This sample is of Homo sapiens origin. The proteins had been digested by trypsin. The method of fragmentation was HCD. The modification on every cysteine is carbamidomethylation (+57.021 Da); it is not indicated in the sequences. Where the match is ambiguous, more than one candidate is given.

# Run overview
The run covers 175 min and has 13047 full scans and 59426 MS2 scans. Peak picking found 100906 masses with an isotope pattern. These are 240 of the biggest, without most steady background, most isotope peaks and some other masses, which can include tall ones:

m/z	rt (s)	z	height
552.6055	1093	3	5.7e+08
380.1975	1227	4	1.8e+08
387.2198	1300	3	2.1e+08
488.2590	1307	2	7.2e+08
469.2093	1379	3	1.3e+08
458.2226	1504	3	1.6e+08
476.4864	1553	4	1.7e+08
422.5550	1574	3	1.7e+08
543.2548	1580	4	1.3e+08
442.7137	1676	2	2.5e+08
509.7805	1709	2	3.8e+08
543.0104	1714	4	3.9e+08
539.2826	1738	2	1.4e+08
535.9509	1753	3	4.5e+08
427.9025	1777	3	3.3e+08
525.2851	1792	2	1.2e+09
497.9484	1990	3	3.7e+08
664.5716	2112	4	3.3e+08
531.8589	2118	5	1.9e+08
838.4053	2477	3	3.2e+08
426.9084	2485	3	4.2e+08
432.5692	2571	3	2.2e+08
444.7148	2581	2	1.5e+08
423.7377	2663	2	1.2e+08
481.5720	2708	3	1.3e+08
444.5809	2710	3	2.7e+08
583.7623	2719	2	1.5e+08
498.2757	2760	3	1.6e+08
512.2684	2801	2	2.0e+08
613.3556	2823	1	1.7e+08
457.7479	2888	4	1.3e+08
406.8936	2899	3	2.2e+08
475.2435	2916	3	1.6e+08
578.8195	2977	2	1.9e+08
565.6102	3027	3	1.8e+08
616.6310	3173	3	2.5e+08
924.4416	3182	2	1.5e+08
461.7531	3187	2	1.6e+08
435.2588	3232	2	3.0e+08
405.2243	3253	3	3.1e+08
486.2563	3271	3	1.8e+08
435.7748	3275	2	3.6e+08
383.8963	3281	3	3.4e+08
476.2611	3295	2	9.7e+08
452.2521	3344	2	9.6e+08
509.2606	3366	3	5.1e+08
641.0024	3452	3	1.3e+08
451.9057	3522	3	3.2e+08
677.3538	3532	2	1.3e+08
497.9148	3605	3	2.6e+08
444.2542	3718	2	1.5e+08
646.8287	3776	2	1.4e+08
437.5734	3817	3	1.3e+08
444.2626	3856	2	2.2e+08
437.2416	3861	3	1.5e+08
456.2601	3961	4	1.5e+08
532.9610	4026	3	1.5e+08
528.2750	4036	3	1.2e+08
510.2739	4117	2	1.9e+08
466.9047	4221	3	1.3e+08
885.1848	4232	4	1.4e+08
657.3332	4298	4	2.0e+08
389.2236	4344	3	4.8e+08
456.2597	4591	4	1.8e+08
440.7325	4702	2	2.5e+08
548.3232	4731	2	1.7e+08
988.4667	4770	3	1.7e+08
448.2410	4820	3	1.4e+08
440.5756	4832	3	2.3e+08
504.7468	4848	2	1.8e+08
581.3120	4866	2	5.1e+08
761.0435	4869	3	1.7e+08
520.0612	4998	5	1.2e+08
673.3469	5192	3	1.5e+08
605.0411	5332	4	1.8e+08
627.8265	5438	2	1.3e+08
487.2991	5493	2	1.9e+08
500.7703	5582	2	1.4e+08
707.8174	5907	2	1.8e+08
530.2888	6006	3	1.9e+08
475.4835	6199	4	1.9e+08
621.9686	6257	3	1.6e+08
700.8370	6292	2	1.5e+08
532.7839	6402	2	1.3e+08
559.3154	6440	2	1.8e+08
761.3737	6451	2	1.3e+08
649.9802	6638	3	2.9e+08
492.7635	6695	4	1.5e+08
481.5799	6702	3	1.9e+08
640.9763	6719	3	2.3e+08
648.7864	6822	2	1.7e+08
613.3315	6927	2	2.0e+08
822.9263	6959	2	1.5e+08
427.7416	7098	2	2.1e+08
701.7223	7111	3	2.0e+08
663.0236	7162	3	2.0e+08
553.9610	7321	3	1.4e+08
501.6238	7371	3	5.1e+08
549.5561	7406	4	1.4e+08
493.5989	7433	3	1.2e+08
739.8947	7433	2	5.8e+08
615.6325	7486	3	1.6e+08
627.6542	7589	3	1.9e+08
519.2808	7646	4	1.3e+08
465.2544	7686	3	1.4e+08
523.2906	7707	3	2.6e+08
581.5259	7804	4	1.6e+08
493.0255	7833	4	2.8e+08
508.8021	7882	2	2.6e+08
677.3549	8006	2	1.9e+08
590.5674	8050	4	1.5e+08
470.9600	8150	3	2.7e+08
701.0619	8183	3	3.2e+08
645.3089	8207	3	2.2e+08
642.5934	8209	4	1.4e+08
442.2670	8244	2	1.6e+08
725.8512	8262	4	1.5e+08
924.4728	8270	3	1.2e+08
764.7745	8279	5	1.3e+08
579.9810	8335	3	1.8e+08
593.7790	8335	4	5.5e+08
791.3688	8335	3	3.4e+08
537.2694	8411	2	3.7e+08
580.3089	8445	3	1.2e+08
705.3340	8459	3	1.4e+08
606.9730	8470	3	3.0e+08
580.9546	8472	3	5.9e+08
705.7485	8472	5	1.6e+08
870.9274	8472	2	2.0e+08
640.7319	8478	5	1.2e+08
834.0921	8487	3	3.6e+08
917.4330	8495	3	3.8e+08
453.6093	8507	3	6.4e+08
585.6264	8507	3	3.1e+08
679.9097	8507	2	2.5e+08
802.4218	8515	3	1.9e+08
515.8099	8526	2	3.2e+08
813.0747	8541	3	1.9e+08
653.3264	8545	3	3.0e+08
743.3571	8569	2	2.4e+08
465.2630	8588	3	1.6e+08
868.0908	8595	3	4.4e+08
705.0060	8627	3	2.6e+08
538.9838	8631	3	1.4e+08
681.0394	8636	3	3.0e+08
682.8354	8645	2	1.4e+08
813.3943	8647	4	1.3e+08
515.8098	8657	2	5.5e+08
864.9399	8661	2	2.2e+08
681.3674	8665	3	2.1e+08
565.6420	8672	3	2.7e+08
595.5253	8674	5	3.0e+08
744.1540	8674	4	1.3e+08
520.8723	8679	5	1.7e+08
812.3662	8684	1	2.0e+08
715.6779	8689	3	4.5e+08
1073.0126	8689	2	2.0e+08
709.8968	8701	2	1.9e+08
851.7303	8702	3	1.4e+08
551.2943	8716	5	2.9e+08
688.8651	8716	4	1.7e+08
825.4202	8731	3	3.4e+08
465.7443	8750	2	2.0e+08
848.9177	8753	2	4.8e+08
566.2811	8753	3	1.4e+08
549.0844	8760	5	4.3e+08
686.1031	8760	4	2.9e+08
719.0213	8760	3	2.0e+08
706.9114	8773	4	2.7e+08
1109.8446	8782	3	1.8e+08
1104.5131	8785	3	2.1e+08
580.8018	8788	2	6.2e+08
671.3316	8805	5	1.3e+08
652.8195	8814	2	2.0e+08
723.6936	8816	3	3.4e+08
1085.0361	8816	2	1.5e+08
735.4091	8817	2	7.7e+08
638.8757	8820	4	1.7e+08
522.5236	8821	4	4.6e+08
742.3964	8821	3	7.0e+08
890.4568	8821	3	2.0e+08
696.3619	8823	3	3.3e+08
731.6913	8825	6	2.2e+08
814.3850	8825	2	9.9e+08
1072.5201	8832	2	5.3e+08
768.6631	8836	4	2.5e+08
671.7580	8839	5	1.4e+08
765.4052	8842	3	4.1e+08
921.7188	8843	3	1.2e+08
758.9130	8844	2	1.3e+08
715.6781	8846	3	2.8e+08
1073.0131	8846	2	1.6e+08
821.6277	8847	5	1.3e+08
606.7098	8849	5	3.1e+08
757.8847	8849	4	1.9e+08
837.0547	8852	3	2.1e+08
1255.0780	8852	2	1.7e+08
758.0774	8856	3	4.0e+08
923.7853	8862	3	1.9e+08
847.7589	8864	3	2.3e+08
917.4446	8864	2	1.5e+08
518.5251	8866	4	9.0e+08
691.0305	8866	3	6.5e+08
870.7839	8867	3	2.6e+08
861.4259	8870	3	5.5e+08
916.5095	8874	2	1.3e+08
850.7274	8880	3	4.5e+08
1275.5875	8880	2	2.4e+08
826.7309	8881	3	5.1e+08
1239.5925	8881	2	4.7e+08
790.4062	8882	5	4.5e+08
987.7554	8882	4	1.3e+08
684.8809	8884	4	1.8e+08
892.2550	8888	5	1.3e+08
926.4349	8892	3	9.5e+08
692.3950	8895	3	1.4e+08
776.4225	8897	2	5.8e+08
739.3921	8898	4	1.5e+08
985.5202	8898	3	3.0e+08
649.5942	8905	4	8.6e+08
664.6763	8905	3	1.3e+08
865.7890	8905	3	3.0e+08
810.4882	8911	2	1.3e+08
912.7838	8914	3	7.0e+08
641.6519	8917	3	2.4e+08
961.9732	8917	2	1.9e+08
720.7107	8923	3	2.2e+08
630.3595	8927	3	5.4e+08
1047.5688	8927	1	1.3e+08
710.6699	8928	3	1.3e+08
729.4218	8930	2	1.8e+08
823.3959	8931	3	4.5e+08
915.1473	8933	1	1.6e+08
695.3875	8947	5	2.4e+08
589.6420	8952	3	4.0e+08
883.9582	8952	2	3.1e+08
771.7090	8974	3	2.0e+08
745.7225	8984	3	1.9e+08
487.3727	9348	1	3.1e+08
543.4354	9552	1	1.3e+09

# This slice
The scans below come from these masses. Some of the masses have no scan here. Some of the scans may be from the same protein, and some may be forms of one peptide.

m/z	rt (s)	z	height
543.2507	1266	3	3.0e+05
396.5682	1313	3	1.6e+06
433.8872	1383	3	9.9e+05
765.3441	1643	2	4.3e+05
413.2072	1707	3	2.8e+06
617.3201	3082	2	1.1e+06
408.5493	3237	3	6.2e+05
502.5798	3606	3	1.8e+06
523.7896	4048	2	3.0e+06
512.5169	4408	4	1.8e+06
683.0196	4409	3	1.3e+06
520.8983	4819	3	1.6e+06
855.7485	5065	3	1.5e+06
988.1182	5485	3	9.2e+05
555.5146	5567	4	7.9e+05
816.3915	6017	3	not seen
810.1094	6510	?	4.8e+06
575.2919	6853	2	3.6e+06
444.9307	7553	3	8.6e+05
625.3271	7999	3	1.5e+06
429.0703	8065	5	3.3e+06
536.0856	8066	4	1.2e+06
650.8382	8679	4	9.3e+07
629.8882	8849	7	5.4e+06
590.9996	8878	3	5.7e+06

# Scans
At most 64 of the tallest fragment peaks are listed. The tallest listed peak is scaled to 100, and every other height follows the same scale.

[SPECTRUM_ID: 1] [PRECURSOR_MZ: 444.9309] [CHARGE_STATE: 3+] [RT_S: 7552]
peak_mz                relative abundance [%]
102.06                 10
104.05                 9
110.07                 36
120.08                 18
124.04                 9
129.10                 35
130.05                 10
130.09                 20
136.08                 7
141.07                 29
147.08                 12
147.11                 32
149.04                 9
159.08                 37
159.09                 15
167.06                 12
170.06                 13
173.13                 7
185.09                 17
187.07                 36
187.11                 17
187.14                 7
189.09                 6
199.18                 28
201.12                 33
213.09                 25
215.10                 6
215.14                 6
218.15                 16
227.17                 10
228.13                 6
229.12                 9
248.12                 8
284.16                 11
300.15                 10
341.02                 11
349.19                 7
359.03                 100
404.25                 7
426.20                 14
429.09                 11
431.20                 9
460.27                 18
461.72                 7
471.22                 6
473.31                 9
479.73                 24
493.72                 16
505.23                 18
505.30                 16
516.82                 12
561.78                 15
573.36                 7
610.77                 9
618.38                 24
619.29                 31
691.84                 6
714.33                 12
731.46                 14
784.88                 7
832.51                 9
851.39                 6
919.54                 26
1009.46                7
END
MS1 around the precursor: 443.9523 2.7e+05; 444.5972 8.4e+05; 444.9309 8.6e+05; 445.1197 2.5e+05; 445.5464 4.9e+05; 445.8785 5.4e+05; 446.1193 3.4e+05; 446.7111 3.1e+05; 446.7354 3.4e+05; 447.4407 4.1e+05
What each peak is: y1 147.11, y3 404.25, y4 505.30, y5 618.38, y6 731.46, y7 832.51, y8 919.54, y8(2+) 460.27, y9(2+) 516.82, y10(2+) 573.36, b2 187.07, b3 300.15, y1-18 129.10, y1-17 130.09, a2 159.08, immonium E 102.06
Ranked matches:
* GELLSTLLTKEK via the M+1 peak [0.99]
Protein: Nesprin-1 (SYNE1, Q8NF91)

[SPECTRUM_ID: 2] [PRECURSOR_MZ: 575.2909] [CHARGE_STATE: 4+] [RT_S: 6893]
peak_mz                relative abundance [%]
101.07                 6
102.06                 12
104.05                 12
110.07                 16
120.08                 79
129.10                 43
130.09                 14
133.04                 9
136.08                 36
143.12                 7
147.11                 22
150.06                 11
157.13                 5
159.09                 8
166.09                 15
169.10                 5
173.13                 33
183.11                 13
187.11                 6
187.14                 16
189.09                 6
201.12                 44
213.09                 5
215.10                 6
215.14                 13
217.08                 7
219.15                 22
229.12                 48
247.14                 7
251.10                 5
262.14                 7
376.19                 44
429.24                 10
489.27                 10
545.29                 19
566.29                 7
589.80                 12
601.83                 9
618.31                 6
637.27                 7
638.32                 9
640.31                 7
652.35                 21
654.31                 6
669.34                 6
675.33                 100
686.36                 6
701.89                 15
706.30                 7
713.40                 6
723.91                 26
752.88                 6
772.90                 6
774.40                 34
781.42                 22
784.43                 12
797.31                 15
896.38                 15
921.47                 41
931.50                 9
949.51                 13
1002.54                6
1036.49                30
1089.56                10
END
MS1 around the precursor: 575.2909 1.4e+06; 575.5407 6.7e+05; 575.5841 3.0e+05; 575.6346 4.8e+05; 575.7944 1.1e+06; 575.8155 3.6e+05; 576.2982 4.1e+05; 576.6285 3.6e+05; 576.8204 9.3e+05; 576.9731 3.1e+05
What each peak is: y1 147.11, y6 713.40, y7 784.43, y8 931.50, y9 1002.54, y10 1089.56, y10(2+) 545.29, y11(2+) 601.83, y12(2+) 652.35, y13(2+) 701.89, b5 637.27, b6 797.31, b7 896.38, y1-18 129.10, y1-17 130.09, immonium E 102.06, immonium H 110.07, immonium F 120.08, immonium C(cam) 133.04, immonium Y 136.08
Ranked matches:
* KEYTDCVVTLSAFATEAHKK [0.99]
Protein: Nesprin-1 (SYNE1, Q8NF91)
Another precursor seems to contribute: IDFVGELNDK (2+), giving b2 229.12, y2 262.14, b3 376.19, y4 489.27, y5 618.31, y6 675.33, b7 774.40, y8 921.47, y9 1036.49

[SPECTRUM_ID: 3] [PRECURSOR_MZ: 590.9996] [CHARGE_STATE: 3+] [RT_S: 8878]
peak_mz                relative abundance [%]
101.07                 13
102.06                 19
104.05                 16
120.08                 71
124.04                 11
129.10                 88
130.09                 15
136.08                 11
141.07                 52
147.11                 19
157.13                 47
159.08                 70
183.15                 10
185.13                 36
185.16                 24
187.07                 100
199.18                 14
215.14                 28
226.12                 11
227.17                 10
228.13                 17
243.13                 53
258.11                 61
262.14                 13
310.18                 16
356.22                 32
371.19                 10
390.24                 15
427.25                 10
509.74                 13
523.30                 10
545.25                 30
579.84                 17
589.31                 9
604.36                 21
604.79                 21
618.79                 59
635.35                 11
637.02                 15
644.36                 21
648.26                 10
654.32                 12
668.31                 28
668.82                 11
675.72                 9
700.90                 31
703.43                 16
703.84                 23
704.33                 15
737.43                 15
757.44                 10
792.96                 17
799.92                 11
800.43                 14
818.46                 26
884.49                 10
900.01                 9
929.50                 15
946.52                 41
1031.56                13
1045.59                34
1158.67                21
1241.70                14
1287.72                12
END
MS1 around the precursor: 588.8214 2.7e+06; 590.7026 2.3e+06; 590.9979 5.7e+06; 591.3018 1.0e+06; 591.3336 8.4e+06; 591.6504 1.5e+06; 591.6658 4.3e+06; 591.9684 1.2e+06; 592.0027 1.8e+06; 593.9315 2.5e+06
What each peak is: y1 147.11, y2 262.14, y3 390.24, y5 604.36, y6 703.43, y7 818.46, y8 946.52, y9 1045.59, y9(2+) 523.30, y10 1158.67, y10(2+) 579.84, y11 1287.72, y11(2+) 644.36, y12(2+) 700.90, y13(2+) 757.44, y14(2+) 792.96, b2 187.07, b3 258.11, b4 371.19, y1-18 129.10, y1-17 130.09, y8-17 929.50, y11-18(2+) 635.35, a2 159.08, int. LLE 356.22, immonium Q 101.07, immonium E 102.06
Ranked matches:
* GEALLELVQDVTLKDK [0.99]
Protein: Nesprin-1 (SYNE1, Q8NF91)

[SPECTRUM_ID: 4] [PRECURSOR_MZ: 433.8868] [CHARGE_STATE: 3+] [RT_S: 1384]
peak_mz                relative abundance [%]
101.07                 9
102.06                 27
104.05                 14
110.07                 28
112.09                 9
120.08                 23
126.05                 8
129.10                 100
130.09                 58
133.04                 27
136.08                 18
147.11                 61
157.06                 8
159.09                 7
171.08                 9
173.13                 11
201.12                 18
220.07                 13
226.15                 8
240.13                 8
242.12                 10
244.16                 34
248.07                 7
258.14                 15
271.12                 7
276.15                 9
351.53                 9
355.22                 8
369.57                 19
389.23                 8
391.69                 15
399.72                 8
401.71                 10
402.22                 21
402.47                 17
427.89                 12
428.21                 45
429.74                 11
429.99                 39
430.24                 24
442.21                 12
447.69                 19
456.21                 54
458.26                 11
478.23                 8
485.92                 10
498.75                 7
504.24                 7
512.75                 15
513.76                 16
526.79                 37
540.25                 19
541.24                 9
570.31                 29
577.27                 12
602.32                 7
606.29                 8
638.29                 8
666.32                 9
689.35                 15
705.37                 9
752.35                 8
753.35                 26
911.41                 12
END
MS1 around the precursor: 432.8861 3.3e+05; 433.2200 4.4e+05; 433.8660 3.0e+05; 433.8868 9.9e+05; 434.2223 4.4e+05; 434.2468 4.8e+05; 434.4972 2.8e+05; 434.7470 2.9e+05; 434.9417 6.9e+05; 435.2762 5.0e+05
What each peak is: y1 147.11, y2 276.15, y7(2+) 458.26, y8(2+) 526.79, y8(3+) 351.53, y9(2+) 570.31, b2 248.07, b4(2+) 271.12, b6(2+) 391.69, b7 911.41, b7(2+) 456.21, b8(2+) 512.75, b9(2+) 577.27, y1-18 129.10, y1-17 130.09, y2-18 258.14, b7-17(2+) 447.69, b8-17(2+) 504.24, a1 133.04, a2 220.07, precursor-18(3+) 427.89, precursor-17(3+) 428.21, immonium Q 101.07, immonium E 102.06, immonium H 110.07, immonium R-17 112.09
Ranked matches:
* CSHRLQELEK [0.99]
Protein: Nesprin-1 (SYNE1, Q8NF91)

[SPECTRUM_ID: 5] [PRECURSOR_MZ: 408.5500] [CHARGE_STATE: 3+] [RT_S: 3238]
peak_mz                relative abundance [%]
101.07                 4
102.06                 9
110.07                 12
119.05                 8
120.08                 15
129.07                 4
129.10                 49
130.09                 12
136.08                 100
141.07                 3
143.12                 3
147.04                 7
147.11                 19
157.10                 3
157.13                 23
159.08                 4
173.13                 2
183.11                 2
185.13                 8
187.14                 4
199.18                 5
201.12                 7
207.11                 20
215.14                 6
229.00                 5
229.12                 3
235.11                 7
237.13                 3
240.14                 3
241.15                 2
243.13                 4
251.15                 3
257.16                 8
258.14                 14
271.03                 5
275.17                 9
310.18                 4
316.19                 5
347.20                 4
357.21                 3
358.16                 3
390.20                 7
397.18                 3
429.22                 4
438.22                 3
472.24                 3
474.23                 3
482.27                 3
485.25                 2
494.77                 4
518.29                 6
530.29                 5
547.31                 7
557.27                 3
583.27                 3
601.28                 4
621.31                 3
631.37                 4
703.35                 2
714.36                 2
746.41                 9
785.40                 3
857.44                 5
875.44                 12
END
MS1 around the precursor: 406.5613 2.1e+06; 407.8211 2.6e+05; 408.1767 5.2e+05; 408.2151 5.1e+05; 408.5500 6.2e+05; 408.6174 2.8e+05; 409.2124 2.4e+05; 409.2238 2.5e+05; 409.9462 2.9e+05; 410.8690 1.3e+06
What each peak is: y1 147.11, y2 275.17, y3 390.20, y4 518.29, y5 631.37, y5(2+) 316.19, y6 746.41, y7 875.44, y7(2+) 438.22, y8(2+) 494.77, y9(2+) 530.29, b2 235.11, y1-18 129.10, y1-17 130.09, y2-18 257.16, y2-17 258.14, y7-18 857.44, a2 207.11, int. AI-28 157.13, int. AI 185.13, int. DL-28 201.12, int. IE-28 215.14, int. DL 229.12, int. IE 243.13, int. DLK 357.21, int. IED 358.16, int. DLKD 472.24, immonium Q 101.07, immonium E 102.06, immonium Y 136.08
Ranked matches:
* YAIEDLKDQK via the M+1 peak [0.99]
Protein: Nesprin-1 (SYNE1, Q8NF91)

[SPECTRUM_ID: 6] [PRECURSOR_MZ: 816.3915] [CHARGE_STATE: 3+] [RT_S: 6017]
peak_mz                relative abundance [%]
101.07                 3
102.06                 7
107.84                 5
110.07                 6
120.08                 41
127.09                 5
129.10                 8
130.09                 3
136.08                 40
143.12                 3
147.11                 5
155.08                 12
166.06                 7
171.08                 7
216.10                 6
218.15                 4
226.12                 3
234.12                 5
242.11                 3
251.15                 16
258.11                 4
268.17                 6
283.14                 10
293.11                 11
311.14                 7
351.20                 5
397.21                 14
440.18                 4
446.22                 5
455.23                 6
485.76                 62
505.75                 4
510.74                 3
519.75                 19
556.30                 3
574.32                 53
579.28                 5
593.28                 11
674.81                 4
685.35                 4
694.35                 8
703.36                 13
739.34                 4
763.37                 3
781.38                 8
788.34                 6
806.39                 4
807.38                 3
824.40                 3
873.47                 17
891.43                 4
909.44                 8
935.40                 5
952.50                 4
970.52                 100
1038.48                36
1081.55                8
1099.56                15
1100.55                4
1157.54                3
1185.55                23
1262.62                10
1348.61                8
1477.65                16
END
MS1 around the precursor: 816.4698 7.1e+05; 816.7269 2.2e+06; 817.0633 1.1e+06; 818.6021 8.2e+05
What each peak is: y1 147.11, y2 218.15, y6 574.32, y7 703.36, y9 873.47, y10 970.52, y10(2+) 485.76, y11 1099.56, y12 1262.62, b2 251.15, b7 694.35, b8 781.38, b9 909.44, b9(2+) 455.23, b10 1038.48, b10(2+) 519.75, b11 1185.55, b11(2+) 593.28, b12 1348.61, b12(2+) 674.81, b13 1477.65, b13(2+) 739.34, y1-18 129.10, y1-17 130.09, y7-18 685.35, y10-18 952.50, y11-18 1081.55, b8-18 763.37, b9-18 891.43, b9-18(2+) 446.22, b10-18(2+) 510.74, int. PG-28 127.09, int. PG 155.08, int. SQ 216.10, int. QE 258.11, int. PGL 268.17, int. FY-28 283.14, int. YE 293.11, int. FY 311.14, int. EPGL 397.21, int. EFY 440.18, immonium Q 101.07, immonium E 102.06, immonium H 110.07, immonium F 120.08, immonium Y 136.08
Ranked matches:
* IHPSTSASQEFYEPGLEPSATAK [0.99]
Protein: Nesprin-1 (SYNE1, Q8NF91)

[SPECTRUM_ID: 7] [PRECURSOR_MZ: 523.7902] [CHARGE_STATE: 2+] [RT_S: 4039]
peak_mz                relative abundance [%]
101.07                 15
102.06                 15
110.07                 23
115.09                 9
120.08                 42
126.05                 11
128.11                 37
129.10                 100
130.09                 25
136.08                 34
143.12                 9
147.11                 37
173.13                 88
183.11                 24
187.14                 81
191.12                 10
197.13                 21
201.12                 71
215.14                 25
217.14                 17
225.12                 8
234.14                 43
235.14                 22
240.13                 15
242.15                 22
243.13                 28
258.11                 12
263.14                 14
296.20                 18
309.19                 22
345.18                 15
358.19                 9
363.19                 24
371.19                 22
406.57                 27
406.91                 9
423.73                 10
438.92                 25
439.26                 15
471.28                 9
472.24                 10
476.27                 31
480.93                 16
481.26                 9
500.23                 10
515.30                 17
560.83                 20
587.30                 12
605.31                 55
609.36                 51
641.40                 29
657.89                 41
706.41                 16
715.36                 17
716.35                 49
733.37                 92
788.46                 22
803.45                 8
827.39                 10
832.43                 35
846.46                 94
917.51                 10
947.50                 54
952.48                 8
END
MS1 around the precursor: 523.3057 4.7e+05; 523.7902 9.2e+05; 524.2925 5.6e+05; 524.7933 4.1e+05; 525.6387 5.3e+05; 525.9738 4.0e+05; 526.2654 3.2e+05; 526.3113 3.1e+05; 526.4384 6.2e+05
What each peak is: y1 147.11, y2 234.14, y3 363.19, y4 476.27, y5 605.31, y6 733.37, y7 846.46, y7(2+) 423.73, y8 947.50, b2 201.12, y1-18 129.10, y1-17 130.09, y3-18 345.18, y5-18 587.30, y6-18 715.36, y6-17 716.35, y6-18(2+) 358.19, b2-18 183.11, b3-18 296.20, a2 173.13, int. TI-28 187.14, int. TI-18 197.13, int. TI 215.14, int. EI-18 225.12, int. IQ 242.15, int. EI 243.13, int. QE 258.11, int. IQE 371.19, int. TIQE 472.24, int. QEIE 500.23, immonium Q 101.07, immonium E 102.06
Ranked matches:
* VTIQEIESK [0.99]
Protein: Nesprin-1 (SYNE1, Q8NF91)

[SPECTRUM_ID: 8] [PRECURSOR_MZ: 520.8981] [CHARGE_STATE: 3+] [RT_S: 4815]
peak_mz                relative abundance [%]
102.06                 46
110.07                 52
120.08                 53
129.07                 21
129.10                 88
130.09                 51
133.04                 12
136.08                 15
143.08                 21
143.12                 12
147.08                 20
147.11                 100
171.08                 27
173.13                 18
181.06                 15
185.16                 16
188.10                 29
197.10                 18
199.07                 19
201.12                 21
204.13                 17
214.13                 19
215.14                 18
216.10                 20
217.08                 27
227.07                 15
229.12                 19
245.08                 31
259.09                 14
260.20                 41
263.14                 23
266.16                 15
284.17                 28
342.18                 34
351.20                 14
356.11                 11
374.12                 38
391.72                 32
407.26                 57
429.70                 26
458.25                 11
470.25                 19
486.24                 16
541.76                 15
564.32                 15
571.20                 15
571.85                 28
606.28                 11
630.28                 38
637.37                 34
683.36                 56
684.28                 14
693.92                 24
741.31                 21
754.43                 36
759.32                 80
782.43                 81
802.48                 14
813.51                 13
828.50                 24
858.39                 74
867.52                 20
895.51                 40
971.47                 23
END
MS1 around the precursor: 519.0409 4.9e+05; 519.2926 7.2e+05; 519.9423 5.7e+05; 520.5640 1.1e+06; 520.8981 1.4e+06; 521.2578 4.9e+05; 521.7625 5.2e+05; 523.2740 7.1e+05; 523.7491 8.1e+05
What each peak is: y1 147.11, y2 284.17, y3 470.25, y4 630.28, y5 759.32, y6 858.39, y6(2+) 429.70, y7 971.47, y7(2+) 486.24, b2 216.10, y1-18 129.10, y1-17 130.09, y2-18 266.16, y5-18 741.31, y8-18(2+) 541.76, y9-18(2+) 606.28, b2-17 199.07, b5-18 571.20, b6-18 684.28, a2 188.10, int. DEE-18 356.11, int. DEE 374.12, immonium E 102.06, immonium H 110.07, immonium C(cam) 133.04
Ranked matches:
* NTDEEIVECWHK via the M+1 peak [0.99]
Protein: Nesprin-1 (SYNE1, Q8NF91)

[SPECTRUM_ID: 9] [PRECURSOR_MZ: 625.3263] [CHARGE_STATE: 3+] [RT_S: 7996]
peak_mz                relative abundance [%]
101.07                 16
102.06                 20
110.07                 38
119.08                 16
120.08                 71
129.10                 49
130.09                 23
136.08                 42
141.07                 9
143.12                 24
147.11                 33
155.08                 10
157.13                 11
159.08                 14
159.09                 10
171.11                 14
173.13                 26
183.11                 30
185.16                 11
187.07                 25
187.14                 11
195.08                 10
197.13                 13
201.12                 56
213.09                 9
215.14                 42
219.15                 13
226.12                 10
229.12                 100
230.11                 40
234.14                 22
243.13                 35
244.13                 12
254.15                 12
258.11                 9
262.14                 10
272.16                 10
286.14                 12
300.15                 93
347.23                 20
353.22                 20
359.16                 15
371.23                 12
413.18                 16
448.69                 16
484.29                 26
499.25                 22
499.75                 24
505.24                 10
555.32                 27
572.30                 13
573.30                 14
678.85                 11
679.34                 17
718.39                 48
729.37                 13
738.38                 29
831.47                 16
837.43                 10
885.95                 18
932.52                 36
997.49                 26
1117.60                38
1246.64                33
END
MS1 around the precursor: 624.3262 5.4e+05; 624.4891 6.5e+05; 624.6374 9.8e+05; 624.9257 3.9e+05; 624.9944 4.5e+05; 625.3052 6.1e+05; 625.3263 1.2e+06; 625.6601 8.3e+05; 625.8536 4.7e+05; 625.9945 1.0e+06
What each peak is: y1 147.11, y2 234.14, y3 347.23, y4 484.29, y5 555.32, y6 718.39, y7 831.47, y8 932.52, y10 1117.60, y11 1246.64, y13(2+) 738.38, b2 229.12, b3 300.15, y1-18 129.10, y1-17 130.09, y12-18(2+) 678.85, y12-17(2+) 679.34, y13-18(2+) 729.37, a2 201.12, a3 272.16, int. AV-28 143.12, int. DA-28 159.08, int. AV 171.11, int. DA 187.07, int. TL-28 187.14, int. TL-18 197.13, int. TL 215.14, int. TQ 230.11, int. QE 258.11, int. DAV 286.14, int. TQE 359.16, immonium Q 101.07, immonium E 102.06, immonium H 110.07, immonium Y 136.08
Ranked matches:
* LDAVTQEGQTLYAHLSK [0.99]
Protein: Nesprin-1 (SYNE1, Q8NF91)

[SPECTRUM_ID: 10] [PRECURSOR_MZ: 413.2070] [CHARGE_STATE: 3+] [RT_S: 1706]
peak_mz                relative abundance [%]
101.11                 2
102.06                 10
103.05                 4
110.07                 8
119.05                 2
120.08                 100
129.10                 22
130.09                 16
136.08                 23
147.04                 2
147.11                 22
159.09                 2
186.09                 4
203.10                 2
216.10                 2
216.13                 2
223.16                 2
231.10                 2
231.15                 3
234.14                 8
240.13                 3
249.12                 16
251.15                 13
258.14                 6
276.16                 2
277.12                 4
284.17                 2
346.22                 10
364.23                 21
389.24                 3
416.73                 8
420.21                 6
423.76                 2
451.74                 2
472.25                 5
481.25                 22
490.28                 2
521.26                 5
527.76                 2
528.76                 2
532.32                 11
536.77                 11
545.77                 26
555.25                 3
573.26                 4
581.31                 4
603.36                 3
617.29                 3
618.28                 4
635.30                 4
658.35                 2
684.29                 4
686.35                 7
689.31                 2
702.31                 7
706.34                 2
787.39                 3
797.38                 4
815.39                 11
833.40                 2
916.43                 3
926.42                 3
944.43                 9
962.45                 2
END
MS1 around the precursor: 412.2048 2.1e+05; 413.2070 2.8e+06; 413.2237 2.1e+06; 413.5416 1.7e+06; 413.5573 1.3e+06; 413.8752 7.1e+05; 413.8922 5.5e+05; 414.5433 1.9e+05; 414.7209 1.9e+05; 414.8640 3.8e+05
What each peak is: y1 147.11, y2 276.16, y3 389.24, y7(2+) 416.73, y8(2+) 481.25, y9(2+) 545.77, b2 277.12, y1-18 129.10, y1-17 130.09, y2-18 258.14, y8-18(2+) 472.25, y9-18(2+) 536.77, a2 249.12, immonium K 101.11, immonium E 102.06, immonium F 120.08
Ranked matches:
* FEESRAELEK [0.99]
Protein: Nesprin-1 (SYNE1, Q8NF91)
Another precursor seems to contribute: HLIPAANTGESK (3+), giving y2 234.14, b2 251.15, b3 364.23, y4 420.21, b5 532.32, b6 603.36, y6 635.30, y7 706.34

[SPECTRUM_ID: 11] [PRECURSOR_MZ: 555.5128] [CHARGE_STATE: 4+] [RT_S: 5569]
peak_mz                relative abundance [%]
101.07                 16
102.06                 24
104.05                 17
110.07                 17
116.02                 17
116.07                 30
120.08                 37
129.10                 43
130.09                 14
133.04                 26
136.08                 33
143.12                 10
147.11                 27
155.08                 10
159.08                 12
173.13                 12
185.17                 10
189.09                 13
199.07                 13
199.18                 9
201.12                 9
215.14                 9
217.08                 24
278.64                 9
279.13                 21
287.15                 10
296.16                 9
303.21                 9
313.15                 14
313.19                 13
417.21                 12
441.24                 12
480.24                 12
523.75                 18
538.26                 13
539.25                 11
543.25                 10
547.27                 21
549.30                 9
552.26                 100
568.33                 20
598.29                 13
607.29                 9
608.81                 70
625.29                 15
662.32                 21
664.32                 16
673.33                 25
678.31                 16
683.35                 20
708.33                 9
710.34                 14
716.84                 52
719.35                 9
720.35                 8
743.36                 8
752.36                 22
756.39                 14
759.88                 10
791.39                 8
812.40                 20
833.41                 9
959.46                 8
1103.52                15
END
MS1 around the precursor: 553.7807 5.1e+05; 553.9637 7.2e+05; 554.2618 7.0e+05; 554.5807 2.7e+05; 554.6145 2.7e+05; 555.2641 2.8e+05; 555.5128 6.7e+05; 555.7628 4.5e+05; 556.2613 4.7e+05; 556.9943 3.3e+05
What each peak is: y1 147.11, y2 303.21, y4 568.33, y5 683.35, y6 812.40, y7 959.46, y7(2+) 480.24, y8(2+) 523.75, y9 1103.52, y9(2+) 552.26, y10(2+) 608.81, y11(2+) 673.33, y12(2+) 716.84, y13(2+) 752.36, b3 313.19, b4 441.24, y1-18 129.10, y1-17 130.09, y11-18(2+) 664.32, y12-17(2+) 708.33, y13-18(2+) 743.36, b3-17 296.16, b5-18 538.26, b5-17 539.25, a1 101.07, int. AS 159.08, int. SE-28 189.09, int. SE-18 199.07, int. SE 217.08, immonium E 102.06, immonium H 110.07, immonium F 120.08, immonium C(cam) 133.04
Ranked matches:
* QALQDCASELGSFEDQHRK [0.90]
Protein: Nesprin-1 (SYNE1, Q8NF91)

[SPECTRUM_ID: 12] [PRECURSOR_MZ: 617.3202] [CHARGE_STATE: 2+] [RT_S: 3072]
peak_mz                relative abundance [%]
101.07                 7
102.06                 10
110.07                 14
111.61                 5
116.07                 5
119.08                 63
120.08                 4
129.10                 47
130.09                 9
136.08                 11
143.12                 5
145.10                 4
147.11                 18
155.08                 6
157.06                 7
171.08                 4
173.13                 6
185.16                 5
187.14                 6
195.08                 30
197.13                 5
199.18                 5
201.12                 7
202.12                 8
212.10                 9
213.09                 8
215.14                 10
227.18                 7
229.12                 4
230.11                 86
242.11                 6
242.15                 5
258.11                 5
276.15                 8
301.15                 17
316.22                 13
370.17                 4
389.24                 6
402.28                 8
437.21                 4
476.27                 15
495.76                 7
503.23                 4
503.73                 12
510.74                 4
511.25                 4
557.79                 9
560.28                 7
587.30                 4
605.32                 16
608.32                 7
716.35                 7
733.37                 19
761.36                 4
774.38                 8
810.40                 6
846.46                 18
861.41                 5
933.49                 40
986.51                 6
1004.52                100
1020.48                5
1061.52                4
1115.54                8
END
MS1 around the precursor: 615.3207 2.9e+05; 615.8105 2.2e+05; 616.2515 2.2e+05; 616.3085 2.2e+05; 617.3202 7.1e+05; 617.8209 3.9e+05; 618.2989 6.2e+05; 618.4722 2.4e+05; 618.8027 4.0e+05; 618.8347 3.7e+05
What each peak is: y1 147.11, y2 276.15, y3 389.24, y4 476.27, y5 605.32, y6 733.37, y7 846.46, y8 933.49, y9 1004.52, b2 230.11, b3 301.15, y1-18 129.10, y1-17 130.09, y5-18 587.30, y6-17 716.35, y9-18 986.51, y10-18(2+) 557.79, b2-18 212.10, b2-17 213.09, b4-18 370.17, a2 202.12, precursor-18(2+) 608.32, int. SL-28 173.13, int. SL 201.12, int. LQ 242.15, int. QE 258.11, immonium Q 101.07, immonium E 102.06
Ranked matches:
* TQASLQESLEK [0.99]
Protein: Nesprin-1 (SYNE1, Q8NF91)

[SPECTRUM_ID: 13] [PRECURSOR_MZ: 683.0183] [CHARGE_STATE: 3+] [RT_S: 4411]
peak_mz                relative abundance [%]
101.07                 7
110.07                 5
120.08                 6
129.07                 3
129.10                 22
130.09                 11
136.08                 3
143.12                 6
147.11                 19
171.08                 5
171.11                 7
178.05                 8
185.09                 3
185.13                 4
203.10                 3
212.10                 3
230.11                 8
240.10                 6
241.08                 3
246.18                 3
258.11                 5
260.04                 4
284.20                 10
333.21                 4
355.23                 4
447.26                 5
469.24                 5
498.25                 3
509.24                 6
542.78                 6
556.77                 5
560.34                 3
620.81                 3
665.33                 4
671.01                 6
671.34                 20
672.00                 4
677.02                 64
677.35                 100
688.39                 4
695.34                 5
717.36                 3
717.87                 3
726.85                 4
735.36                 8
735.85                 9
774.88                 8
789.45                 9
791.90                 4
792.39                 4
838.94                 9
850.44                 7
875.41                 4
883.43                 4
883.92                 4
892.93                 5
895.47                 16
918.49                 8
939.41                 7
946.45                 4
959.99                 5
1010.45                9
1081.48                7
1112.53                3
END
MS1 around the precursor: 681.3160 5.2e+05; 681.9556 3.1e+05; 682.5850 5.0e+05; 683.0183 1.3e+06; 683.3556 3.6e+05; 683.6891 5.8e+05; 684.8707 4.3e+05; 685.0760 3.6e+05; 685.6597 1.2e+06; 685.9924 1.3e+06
What each peak is: y1 147.11, y2 246.18, y3 333.21, y4 447.26, y5 560.34, y6 688.39, y7 789.45, y8 918.49, y12(2+) 717.36, y13(2+) 774.88, y14(2+) 838.94, y15(2+) 895.47, y16(2+) 959.99, b2 258.11, y1-18 129.10, y1-17 130.09, b2-18 240.10, b2-17 241.08, b9-17 1112.53, b9-17(2+) 556.77, b10-18(2+) 620.81, b12-18(2+) 735.36, b12-17(2+) 735.85, b13-18(2+) 791.90, b13-17(2+) 792.39, b15-17(2+) 892.93, a1 101.07, a2 230.11, precursor-18(3+) 677.02, precursor-17(3+) 677.35, y12(2+) M+1 717.87
Ranked matches:
* QELKDREMVETQINSVK [0.99]
Protein: Nesprin-1 (SYNE1, Q8NF91)

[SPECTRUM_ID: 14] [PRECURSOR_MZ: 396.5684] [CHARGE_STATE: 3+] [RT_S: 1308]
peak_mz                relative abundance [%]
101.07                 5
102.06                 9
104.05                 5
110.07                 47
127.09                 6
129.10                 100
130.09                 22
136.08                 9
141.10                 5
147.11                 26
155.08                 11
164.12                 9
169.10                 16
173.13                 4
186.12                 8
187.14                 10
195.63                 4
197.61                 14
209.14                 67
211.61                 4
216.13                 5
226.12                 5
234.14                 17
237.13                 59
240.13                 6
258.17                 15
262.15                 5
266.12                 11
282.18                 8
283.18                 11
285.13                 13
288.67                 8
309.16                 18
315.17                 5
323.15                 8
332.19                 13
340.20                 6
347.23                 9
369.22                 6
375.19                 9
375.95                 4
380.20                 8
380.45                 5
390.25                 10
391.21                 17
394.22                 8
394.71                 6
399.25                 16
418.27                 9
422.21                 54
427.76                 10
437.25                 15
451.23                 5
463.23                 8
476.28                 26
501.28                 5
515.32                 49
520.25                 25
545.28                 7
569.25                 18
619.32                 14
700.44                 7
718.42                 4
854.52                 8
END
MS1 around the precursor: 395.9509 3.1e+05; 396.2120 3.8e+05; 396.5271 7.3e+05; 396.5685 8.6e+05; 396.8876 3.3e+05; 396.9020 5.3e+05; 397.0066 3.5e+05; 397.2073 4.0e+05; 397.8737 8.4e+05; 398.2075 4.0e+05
What each peak is: y1 147.11, y2 234.14, y3 347.23, y4 418.27, y5 515.32, y5(2+) 258.17, y7 700.44, y8(2+) 399.25, y9 854.52, y9(2+) 427.76, y10(2+) 476.28, b2 237.13, b4 391.21, b6 545.28, y1-18 129.10, y1-17 130.09, y2-18 216.13, a2 209.14, int. PG-28 127.09, int. PA-28 141.10, int. PG 155.08, int. PA 169.10, int. GK 186.12, int. PAL 282.18, int. PGK 283.18, int. PGPG 309.16, int. GPGK 340.20, int. PGPGK 437.25, immonium H 110.07
Ranked matches:
* HVPGPGKPALSK [0.99]
Protein: APC membrane recruitment protein 2 (AMER2, Q8N7J2)

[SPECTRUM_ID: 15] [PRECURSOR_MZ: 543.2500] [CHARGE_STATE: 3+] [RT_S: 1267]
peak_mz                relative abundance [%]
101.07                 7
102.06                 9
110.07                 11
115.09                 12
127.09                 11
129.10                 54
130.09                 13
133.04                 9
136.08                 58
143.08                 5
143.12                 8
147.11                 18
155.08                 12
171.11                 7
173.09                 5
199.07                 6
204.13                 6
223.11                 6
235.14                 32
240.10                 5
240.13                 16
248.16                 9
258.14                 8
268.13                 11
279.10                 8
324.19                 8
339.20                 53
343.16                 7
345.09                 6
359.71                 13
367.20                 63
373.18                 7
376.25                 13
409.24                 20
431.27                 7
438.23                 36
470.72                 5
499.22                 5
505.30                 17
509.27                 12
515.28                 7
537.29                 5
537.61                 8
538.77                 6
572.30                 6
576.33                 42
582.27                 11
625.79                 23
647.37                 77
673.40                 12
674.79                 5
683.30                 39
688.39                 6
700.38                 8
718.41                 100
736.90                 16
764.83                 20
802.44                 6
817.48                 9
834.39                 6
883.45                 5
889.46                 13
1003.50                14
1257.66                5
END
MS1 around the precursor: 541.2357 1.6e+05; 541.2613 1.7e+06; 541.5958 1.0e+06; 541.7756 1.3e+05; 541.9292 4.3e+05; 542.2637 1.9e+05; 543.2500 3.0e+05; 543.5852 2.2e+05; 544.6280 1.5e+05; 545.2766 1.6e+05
What each peak is: y1 147.11, y3 431.27, y5 673.40, y6 802.44, y7 889.46, y8 1003.50, y9(2+) 582.27, y10(2+) 625.79, y11(2+) 683.30, y12(2+) 764.83, y1-18 129.10, y1-17 130.09, y11-17(2+) 674.79, a2 235.14, immonium Q 101.07, immonium E 102.06, immonium C(cam) 133.04, immonium Y 136.08
Ranked matches:
* VYDSCNSEEIQRK [0.99]
Protein: Nesprin-1 (SYNE1, Q8NF91)

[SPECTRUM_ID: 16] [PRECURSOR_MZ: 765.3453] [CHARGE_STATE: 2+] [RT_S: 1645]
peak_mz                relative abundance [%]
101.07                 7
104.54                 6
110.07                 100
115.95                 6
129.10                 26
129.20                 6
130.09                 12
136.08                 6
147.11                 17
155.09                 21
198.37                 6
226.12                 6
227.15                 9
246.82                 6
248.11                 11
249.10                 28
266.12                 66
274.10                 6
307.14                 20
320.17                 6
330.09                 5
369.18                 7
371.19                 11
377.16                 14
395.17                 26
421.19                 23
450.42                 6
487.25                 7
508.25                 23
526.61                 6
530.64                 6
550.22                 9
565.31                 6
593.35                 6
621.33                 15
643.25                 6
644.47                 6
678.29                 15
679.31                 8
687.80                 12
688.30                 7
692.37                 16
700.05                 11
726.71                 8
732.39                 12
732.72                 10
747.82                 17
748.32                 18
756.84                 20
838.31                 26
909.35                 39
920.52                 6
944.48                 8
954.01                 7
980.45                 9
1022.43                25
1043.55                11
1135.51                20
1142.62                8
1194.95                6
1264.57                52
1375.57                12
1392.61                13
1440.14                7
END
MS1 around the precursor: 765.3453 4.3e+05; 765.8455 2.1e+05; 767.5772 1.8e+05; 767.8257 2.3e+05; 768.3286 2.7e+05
What each peak is: y1 147.11, y2 307.14, y3 421.19, y4 550.22, y5 678.29, y6 838.31, y7 909.35, y8 1022.43, y10 1264.57, y11 1392.61, b2 266.12, b3 395.17, b4 508.25, b5 621.33, b6 692.37, b8 980.45, y1-18 129.10, y1-17 130.09, y11-18(2+) 687.80, y11-17(2+) 688.30, b2-18 248.11, b2-17 249.10, b3-18 377.16, precursor-17(2+) 756.84, int. QEL 371.19, immonium Q 101.07, immonium H 110.07
Ranked matches:
* HQELLACQENCK [0.99]
Protein: Nesprin-1 (SYNE1, Q8NF91)

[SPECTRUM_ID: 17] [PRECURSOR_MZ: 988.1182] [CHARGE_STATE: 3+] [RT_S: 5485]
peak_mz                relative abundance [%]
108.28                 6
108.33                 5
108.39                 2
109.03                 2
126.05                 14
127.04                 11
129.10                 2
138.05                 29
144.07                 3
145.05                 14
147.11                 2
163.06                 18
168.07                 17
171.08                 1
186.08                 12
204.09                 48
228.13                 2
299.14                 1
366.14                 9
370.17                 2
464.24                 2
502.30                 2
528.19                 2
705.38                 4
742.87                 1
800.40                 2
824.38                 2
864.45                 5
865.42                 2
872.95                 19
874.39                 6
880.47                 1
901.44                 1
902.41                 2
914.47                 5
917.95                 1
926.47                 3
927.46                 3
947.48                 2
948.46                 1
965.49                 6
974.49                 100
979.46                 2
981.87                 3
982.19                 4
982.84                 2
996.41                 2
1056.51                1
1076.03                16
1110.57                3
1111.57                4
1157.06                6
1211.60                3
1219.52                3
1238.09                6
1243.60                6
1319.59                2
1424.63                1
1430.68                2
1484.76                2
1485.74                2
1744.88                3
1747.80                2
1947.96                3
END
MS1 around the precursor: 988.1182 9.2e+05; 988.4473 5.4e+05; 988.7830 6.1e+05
What each peak is: y1 147.11, y5 502.30, b7 880.47, b10 1243.60, b13 1484.76, b13(2+) 742.87, y1-18 129.10, b9-18 1110.57, b9-17 1111.57, oxonium HexNAc fragment 138.05, oxonium HexNAc fragment 144.07, oxonium HexNAc-2H2O 168.07, oxonium HexNAc-H2O 186.08, oxonium HexNAc 204.09, oxonium HexHexNAc 366.14, oxonium Hex2HexNAc 528.19, Y0(2+) 872.95, Y1(2+) 974.49, Y2(2+) 1076.03, Y3(2+) 1157.06, Y4(2+) 1238.09, Y0 1744.88, Y1 1947.96, int. LN 228.13
Ranked matches:
* FKGRDIYTFDGALN(HexNAc2Hex5)K via the M+1 peak [0.90]
Protein: Leukocyte surface antigen CD47 (CD47, Q08722)

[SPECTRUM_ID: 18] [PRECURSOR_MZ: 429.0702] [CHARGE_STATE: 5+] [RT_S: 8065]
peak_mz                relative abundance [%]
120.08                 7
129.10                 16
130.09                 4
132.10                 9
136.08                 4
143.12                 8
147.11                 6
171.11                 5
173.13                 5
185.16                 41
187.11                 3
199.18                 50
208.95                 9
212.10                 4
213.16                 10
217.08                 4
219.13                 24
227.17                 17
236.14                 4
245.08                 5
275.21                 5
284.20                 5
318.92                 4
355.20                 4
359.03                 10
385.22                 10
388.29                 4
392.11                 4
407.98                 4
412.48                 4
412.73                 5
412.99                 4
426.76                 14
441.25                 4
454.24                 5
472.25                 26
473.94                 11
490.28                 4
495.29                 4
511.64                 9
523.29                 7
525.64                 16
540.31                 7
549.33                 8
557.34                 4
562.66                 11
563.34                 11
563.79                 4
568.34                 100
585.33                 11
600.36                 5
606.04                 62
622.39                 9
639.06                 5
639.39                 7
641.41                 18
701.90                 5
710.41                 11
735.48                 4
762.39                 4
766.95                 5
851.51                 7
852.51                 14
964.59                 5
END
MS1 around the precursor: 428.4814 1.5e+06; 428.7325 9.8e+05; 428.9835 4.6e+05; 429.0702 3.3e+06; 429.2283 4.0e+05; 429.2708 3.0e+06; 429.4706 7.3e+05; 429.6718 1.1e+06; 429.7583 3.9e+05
What each peak is: y1 147.11, y5 641.41, y7 852.51, y7(2+) 426.76, y12(2+) 710.41, y12(3+) 473.94, y13(2+) 766.95, y13(3+) 511.64, y14(3+) 549.33, y15(3+) 568.34, y16(3+) 606.04, y17(3+) 639.06, b2 227.17, y1-18 129.10, y1-17 130.09, y12-17(2+) 701.90, a2 199.18, int. LG-28 143.12, int. LG 171.11, int. IV-28 185.16, int. PN 212.10, int. IV 213.16, int. LGL 284.20, int. EKP 355.20, y17(3+) M+1 639.39
Ranked matches:
* IIVLGLLPRGEKPNPLRQK [0.99]
Protein: Platelet-activating factor acetylhydrolase IB subunit alpha2 (PAFAH1B2, P68402)

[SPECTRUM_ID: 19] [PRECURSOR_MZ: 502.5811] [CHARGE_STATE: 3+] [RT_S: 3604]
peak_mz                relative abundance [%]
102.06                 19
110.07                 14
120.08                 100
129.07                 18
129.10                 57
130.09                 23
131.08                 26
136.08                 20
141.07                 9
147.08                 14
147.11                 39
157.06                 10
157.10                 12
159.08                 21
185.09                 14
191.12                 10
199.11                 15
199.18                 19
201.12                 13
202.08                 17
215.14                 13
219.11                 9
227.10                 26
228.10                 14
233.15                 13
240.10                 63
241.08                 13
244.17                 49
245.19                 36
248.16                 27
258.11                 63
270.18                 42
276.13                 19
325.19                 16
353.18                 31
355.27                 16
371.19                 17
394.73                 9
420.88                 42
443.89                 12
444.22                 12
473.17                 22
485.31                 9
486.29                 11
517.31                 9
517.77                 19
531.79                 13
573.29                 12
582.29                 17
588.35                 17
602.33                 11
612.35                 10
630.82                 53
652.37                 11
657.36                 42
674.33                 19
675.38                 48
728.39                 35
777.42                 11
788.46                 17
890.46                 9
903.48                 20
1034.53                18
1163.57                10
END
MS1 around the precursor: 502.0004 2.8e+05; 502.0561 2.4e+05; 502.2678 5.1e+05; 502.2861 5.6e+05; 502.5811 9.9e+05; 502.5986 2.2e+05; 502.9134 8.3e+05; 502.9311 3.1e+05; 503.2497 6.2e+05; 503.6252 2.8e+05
What each peak is: y1 147.11, y4 517.31, y5 588.35, y6 675.38, y7 788.46, y7(2+) 394.73, y8 903.48, y9 1034.53, y9(2+) 517.77, y10 1163.57, y10(2+) 582.29, y11(2+) 630.82, y11(3+) 420.88, y12(2+) 674.33, b2 159.08, y1-18 129.10, y1-17 130.09, y10-18(2+) 573.29, b2-18 141.07, b3-18 228.10, a2 131.08, int. PEMD 473.17, immonium E 102.06
Ranked matches:
* ASSPEMDISADRVK [0.99]
Protein: Nesprin-1 (SYNE1, Q8NF91)
Another precursor seems to contribute: AGFAGDQIPK (2+), giving b2 129.07, y2 244.17, b3 276.13, y4 485.31, y6 657.36, y7 728.39

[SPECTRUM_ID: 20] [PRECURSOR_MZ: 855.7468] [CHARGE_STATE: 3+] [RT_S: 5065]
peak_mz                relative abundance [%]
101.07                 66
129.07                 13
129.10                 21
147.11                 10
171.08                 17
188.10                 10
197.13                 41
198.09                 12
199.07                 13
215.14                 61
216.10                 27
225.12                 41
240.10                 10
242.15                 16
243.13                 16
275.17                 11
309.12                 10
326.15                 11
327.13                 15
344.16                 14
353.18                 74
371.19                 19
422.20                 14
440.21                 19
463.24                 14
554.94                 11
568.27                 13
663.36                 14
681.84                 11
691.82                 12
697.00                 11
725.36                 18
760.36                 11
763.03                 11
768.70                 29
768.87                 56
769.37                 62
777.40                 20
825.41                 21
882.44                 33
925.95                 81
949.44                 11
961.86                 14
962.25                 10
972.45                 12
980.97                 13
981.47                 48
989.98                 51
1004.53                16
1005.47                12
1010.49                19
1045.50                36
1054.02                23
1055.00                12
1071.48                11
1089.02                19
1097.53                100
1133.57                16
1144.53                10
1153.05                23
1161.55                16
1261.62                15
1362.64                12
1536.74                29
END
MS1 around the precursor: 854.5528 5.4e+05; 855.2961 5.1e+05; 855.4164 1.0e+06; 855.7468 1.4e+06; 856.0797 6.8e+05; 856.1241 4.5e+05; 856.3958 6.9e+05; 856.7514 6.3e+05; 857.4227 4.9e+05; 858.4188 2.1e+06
What each peak is: y1 147.11, y3 463.24, y5 663.36, y6 777.40, y8 1004.53, y9 1133.57, y10 1261.62, y11(2+) 681.84, y12(2+) 725.36, y13 1536.74, y13(2+) 768.87, y14(2+) 825.41, y15(2+) 882.44, y16(2+) 925.95, y17(2+) 989.98, y18(2+) 1054.02, y19(2+) 1097.53, y20(2+) 1161.55, b2 243.13, b3 371.19, y1-18 129.10, y13-17(2+) 760.36, y17-18(2+) 980.97, y17-17(2+) 981.47, y18-17(2+) 1045.50, y19-17(2+) 1089.02, y20-17(2+) 1153.05, b2-18 225.12, b3-18 353.18, b4-18 440.21, b5-18 568.27, b9-18 1010.49, a2 215.14, int. QS-28 188.10, int. QS-18 198.09, int. QS 216.10, int. LQ 242.15, int. QSQ-18 326.15, int. QSQ 344.16, immonium Q 101.07, y13(2+) M+1 769.37
Ranked matches:
* ELQSQQSNISSTQENLNSLCRK via the M+1 peak [0.99]
Protein: Nesprin-1 (SYNE1, Q8NF91)

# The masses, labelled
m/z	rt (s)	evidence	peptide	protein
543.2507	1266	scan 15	VYDSCNSEEIQRK	SYNE1
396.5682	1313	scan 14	HVPGPGKPALSK	AMER2
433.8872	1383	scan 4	CSHRLQELEK	SYNE1
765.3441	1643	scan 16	HQELLACQENCK	SYNE1
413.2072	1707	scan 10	FEESRAELEK	SYNE1
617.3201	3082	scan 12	TQASLQESLEK	SYNE1
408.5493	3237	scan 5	YAIEDLKDQK via the M+1 peak	SYNE1
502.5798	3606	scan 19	ASSPEMDISADRVK	SYNE1
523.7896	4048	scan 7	VTIQEIESK	SYNE1
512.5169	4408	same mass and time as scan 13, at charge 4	QELKDREMVETQINSVK	SYNE1
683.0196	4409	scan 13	QELKDREMVETQINSVK	SYNE1
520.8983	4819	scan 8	NTDEEIVECWHK via the M+1 peak	SYNE1
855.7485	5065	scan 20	ELQSQQSNISSTQENLNSLCRK via the M+1 peak	SYNE1
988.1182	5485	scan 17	FKGRDIYTFDGALN(HexNAc2Hex5)K via the M+1 peak	CD47
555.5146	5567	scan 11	QALQDCASELGSFEDQHRK	SYNE1
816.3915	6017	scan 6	IHPSTSASQEFYEPGLEPSATAK	SYNE1
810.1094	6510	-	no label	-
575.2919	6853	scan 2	KEYTDCVVTLSAFATEAHKK	SYNE1
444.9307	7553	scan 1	GELLSTLLTKEK via the M+1 peak	SYNE1
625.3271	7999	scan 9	LDAVTQEGQTLYAHLSK	SYNE1
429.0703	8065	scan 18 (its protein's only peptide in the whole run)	IIVLGLLPRGEKPNPLRQK	PAFAH1B2 (rests on one peptide)
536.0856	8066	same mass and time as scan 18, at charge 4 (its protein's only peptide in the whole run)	IIVLGLLPRGEKPNPLRQK	PAFAH1B2 (rests on one peptide)
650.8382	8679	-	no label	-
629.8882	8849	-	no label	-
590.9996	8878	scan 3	GEALLELVQDVTLKDK	SYNE1

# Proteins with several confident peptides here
- Scans 1, 2, 3, 4, 5, 6, 7, 8, 9, 10, 11, 12, 13, 15, 16, 19 and 20: 17 peptides of Nesprin-1 (SYNE1, Q8NF91). These scans cover residues 711-730, 855-866, 932-941, 1488-1496, 1678-1691, 2348-2369, 2399-2409, 2463-2479, 2508-2526, 2990-3001, 3128-3139, 3880-3895, 4290-4299, 4550-4559, 5320-5336, 5914-5936 and 7913-7925 of its 8797 residues.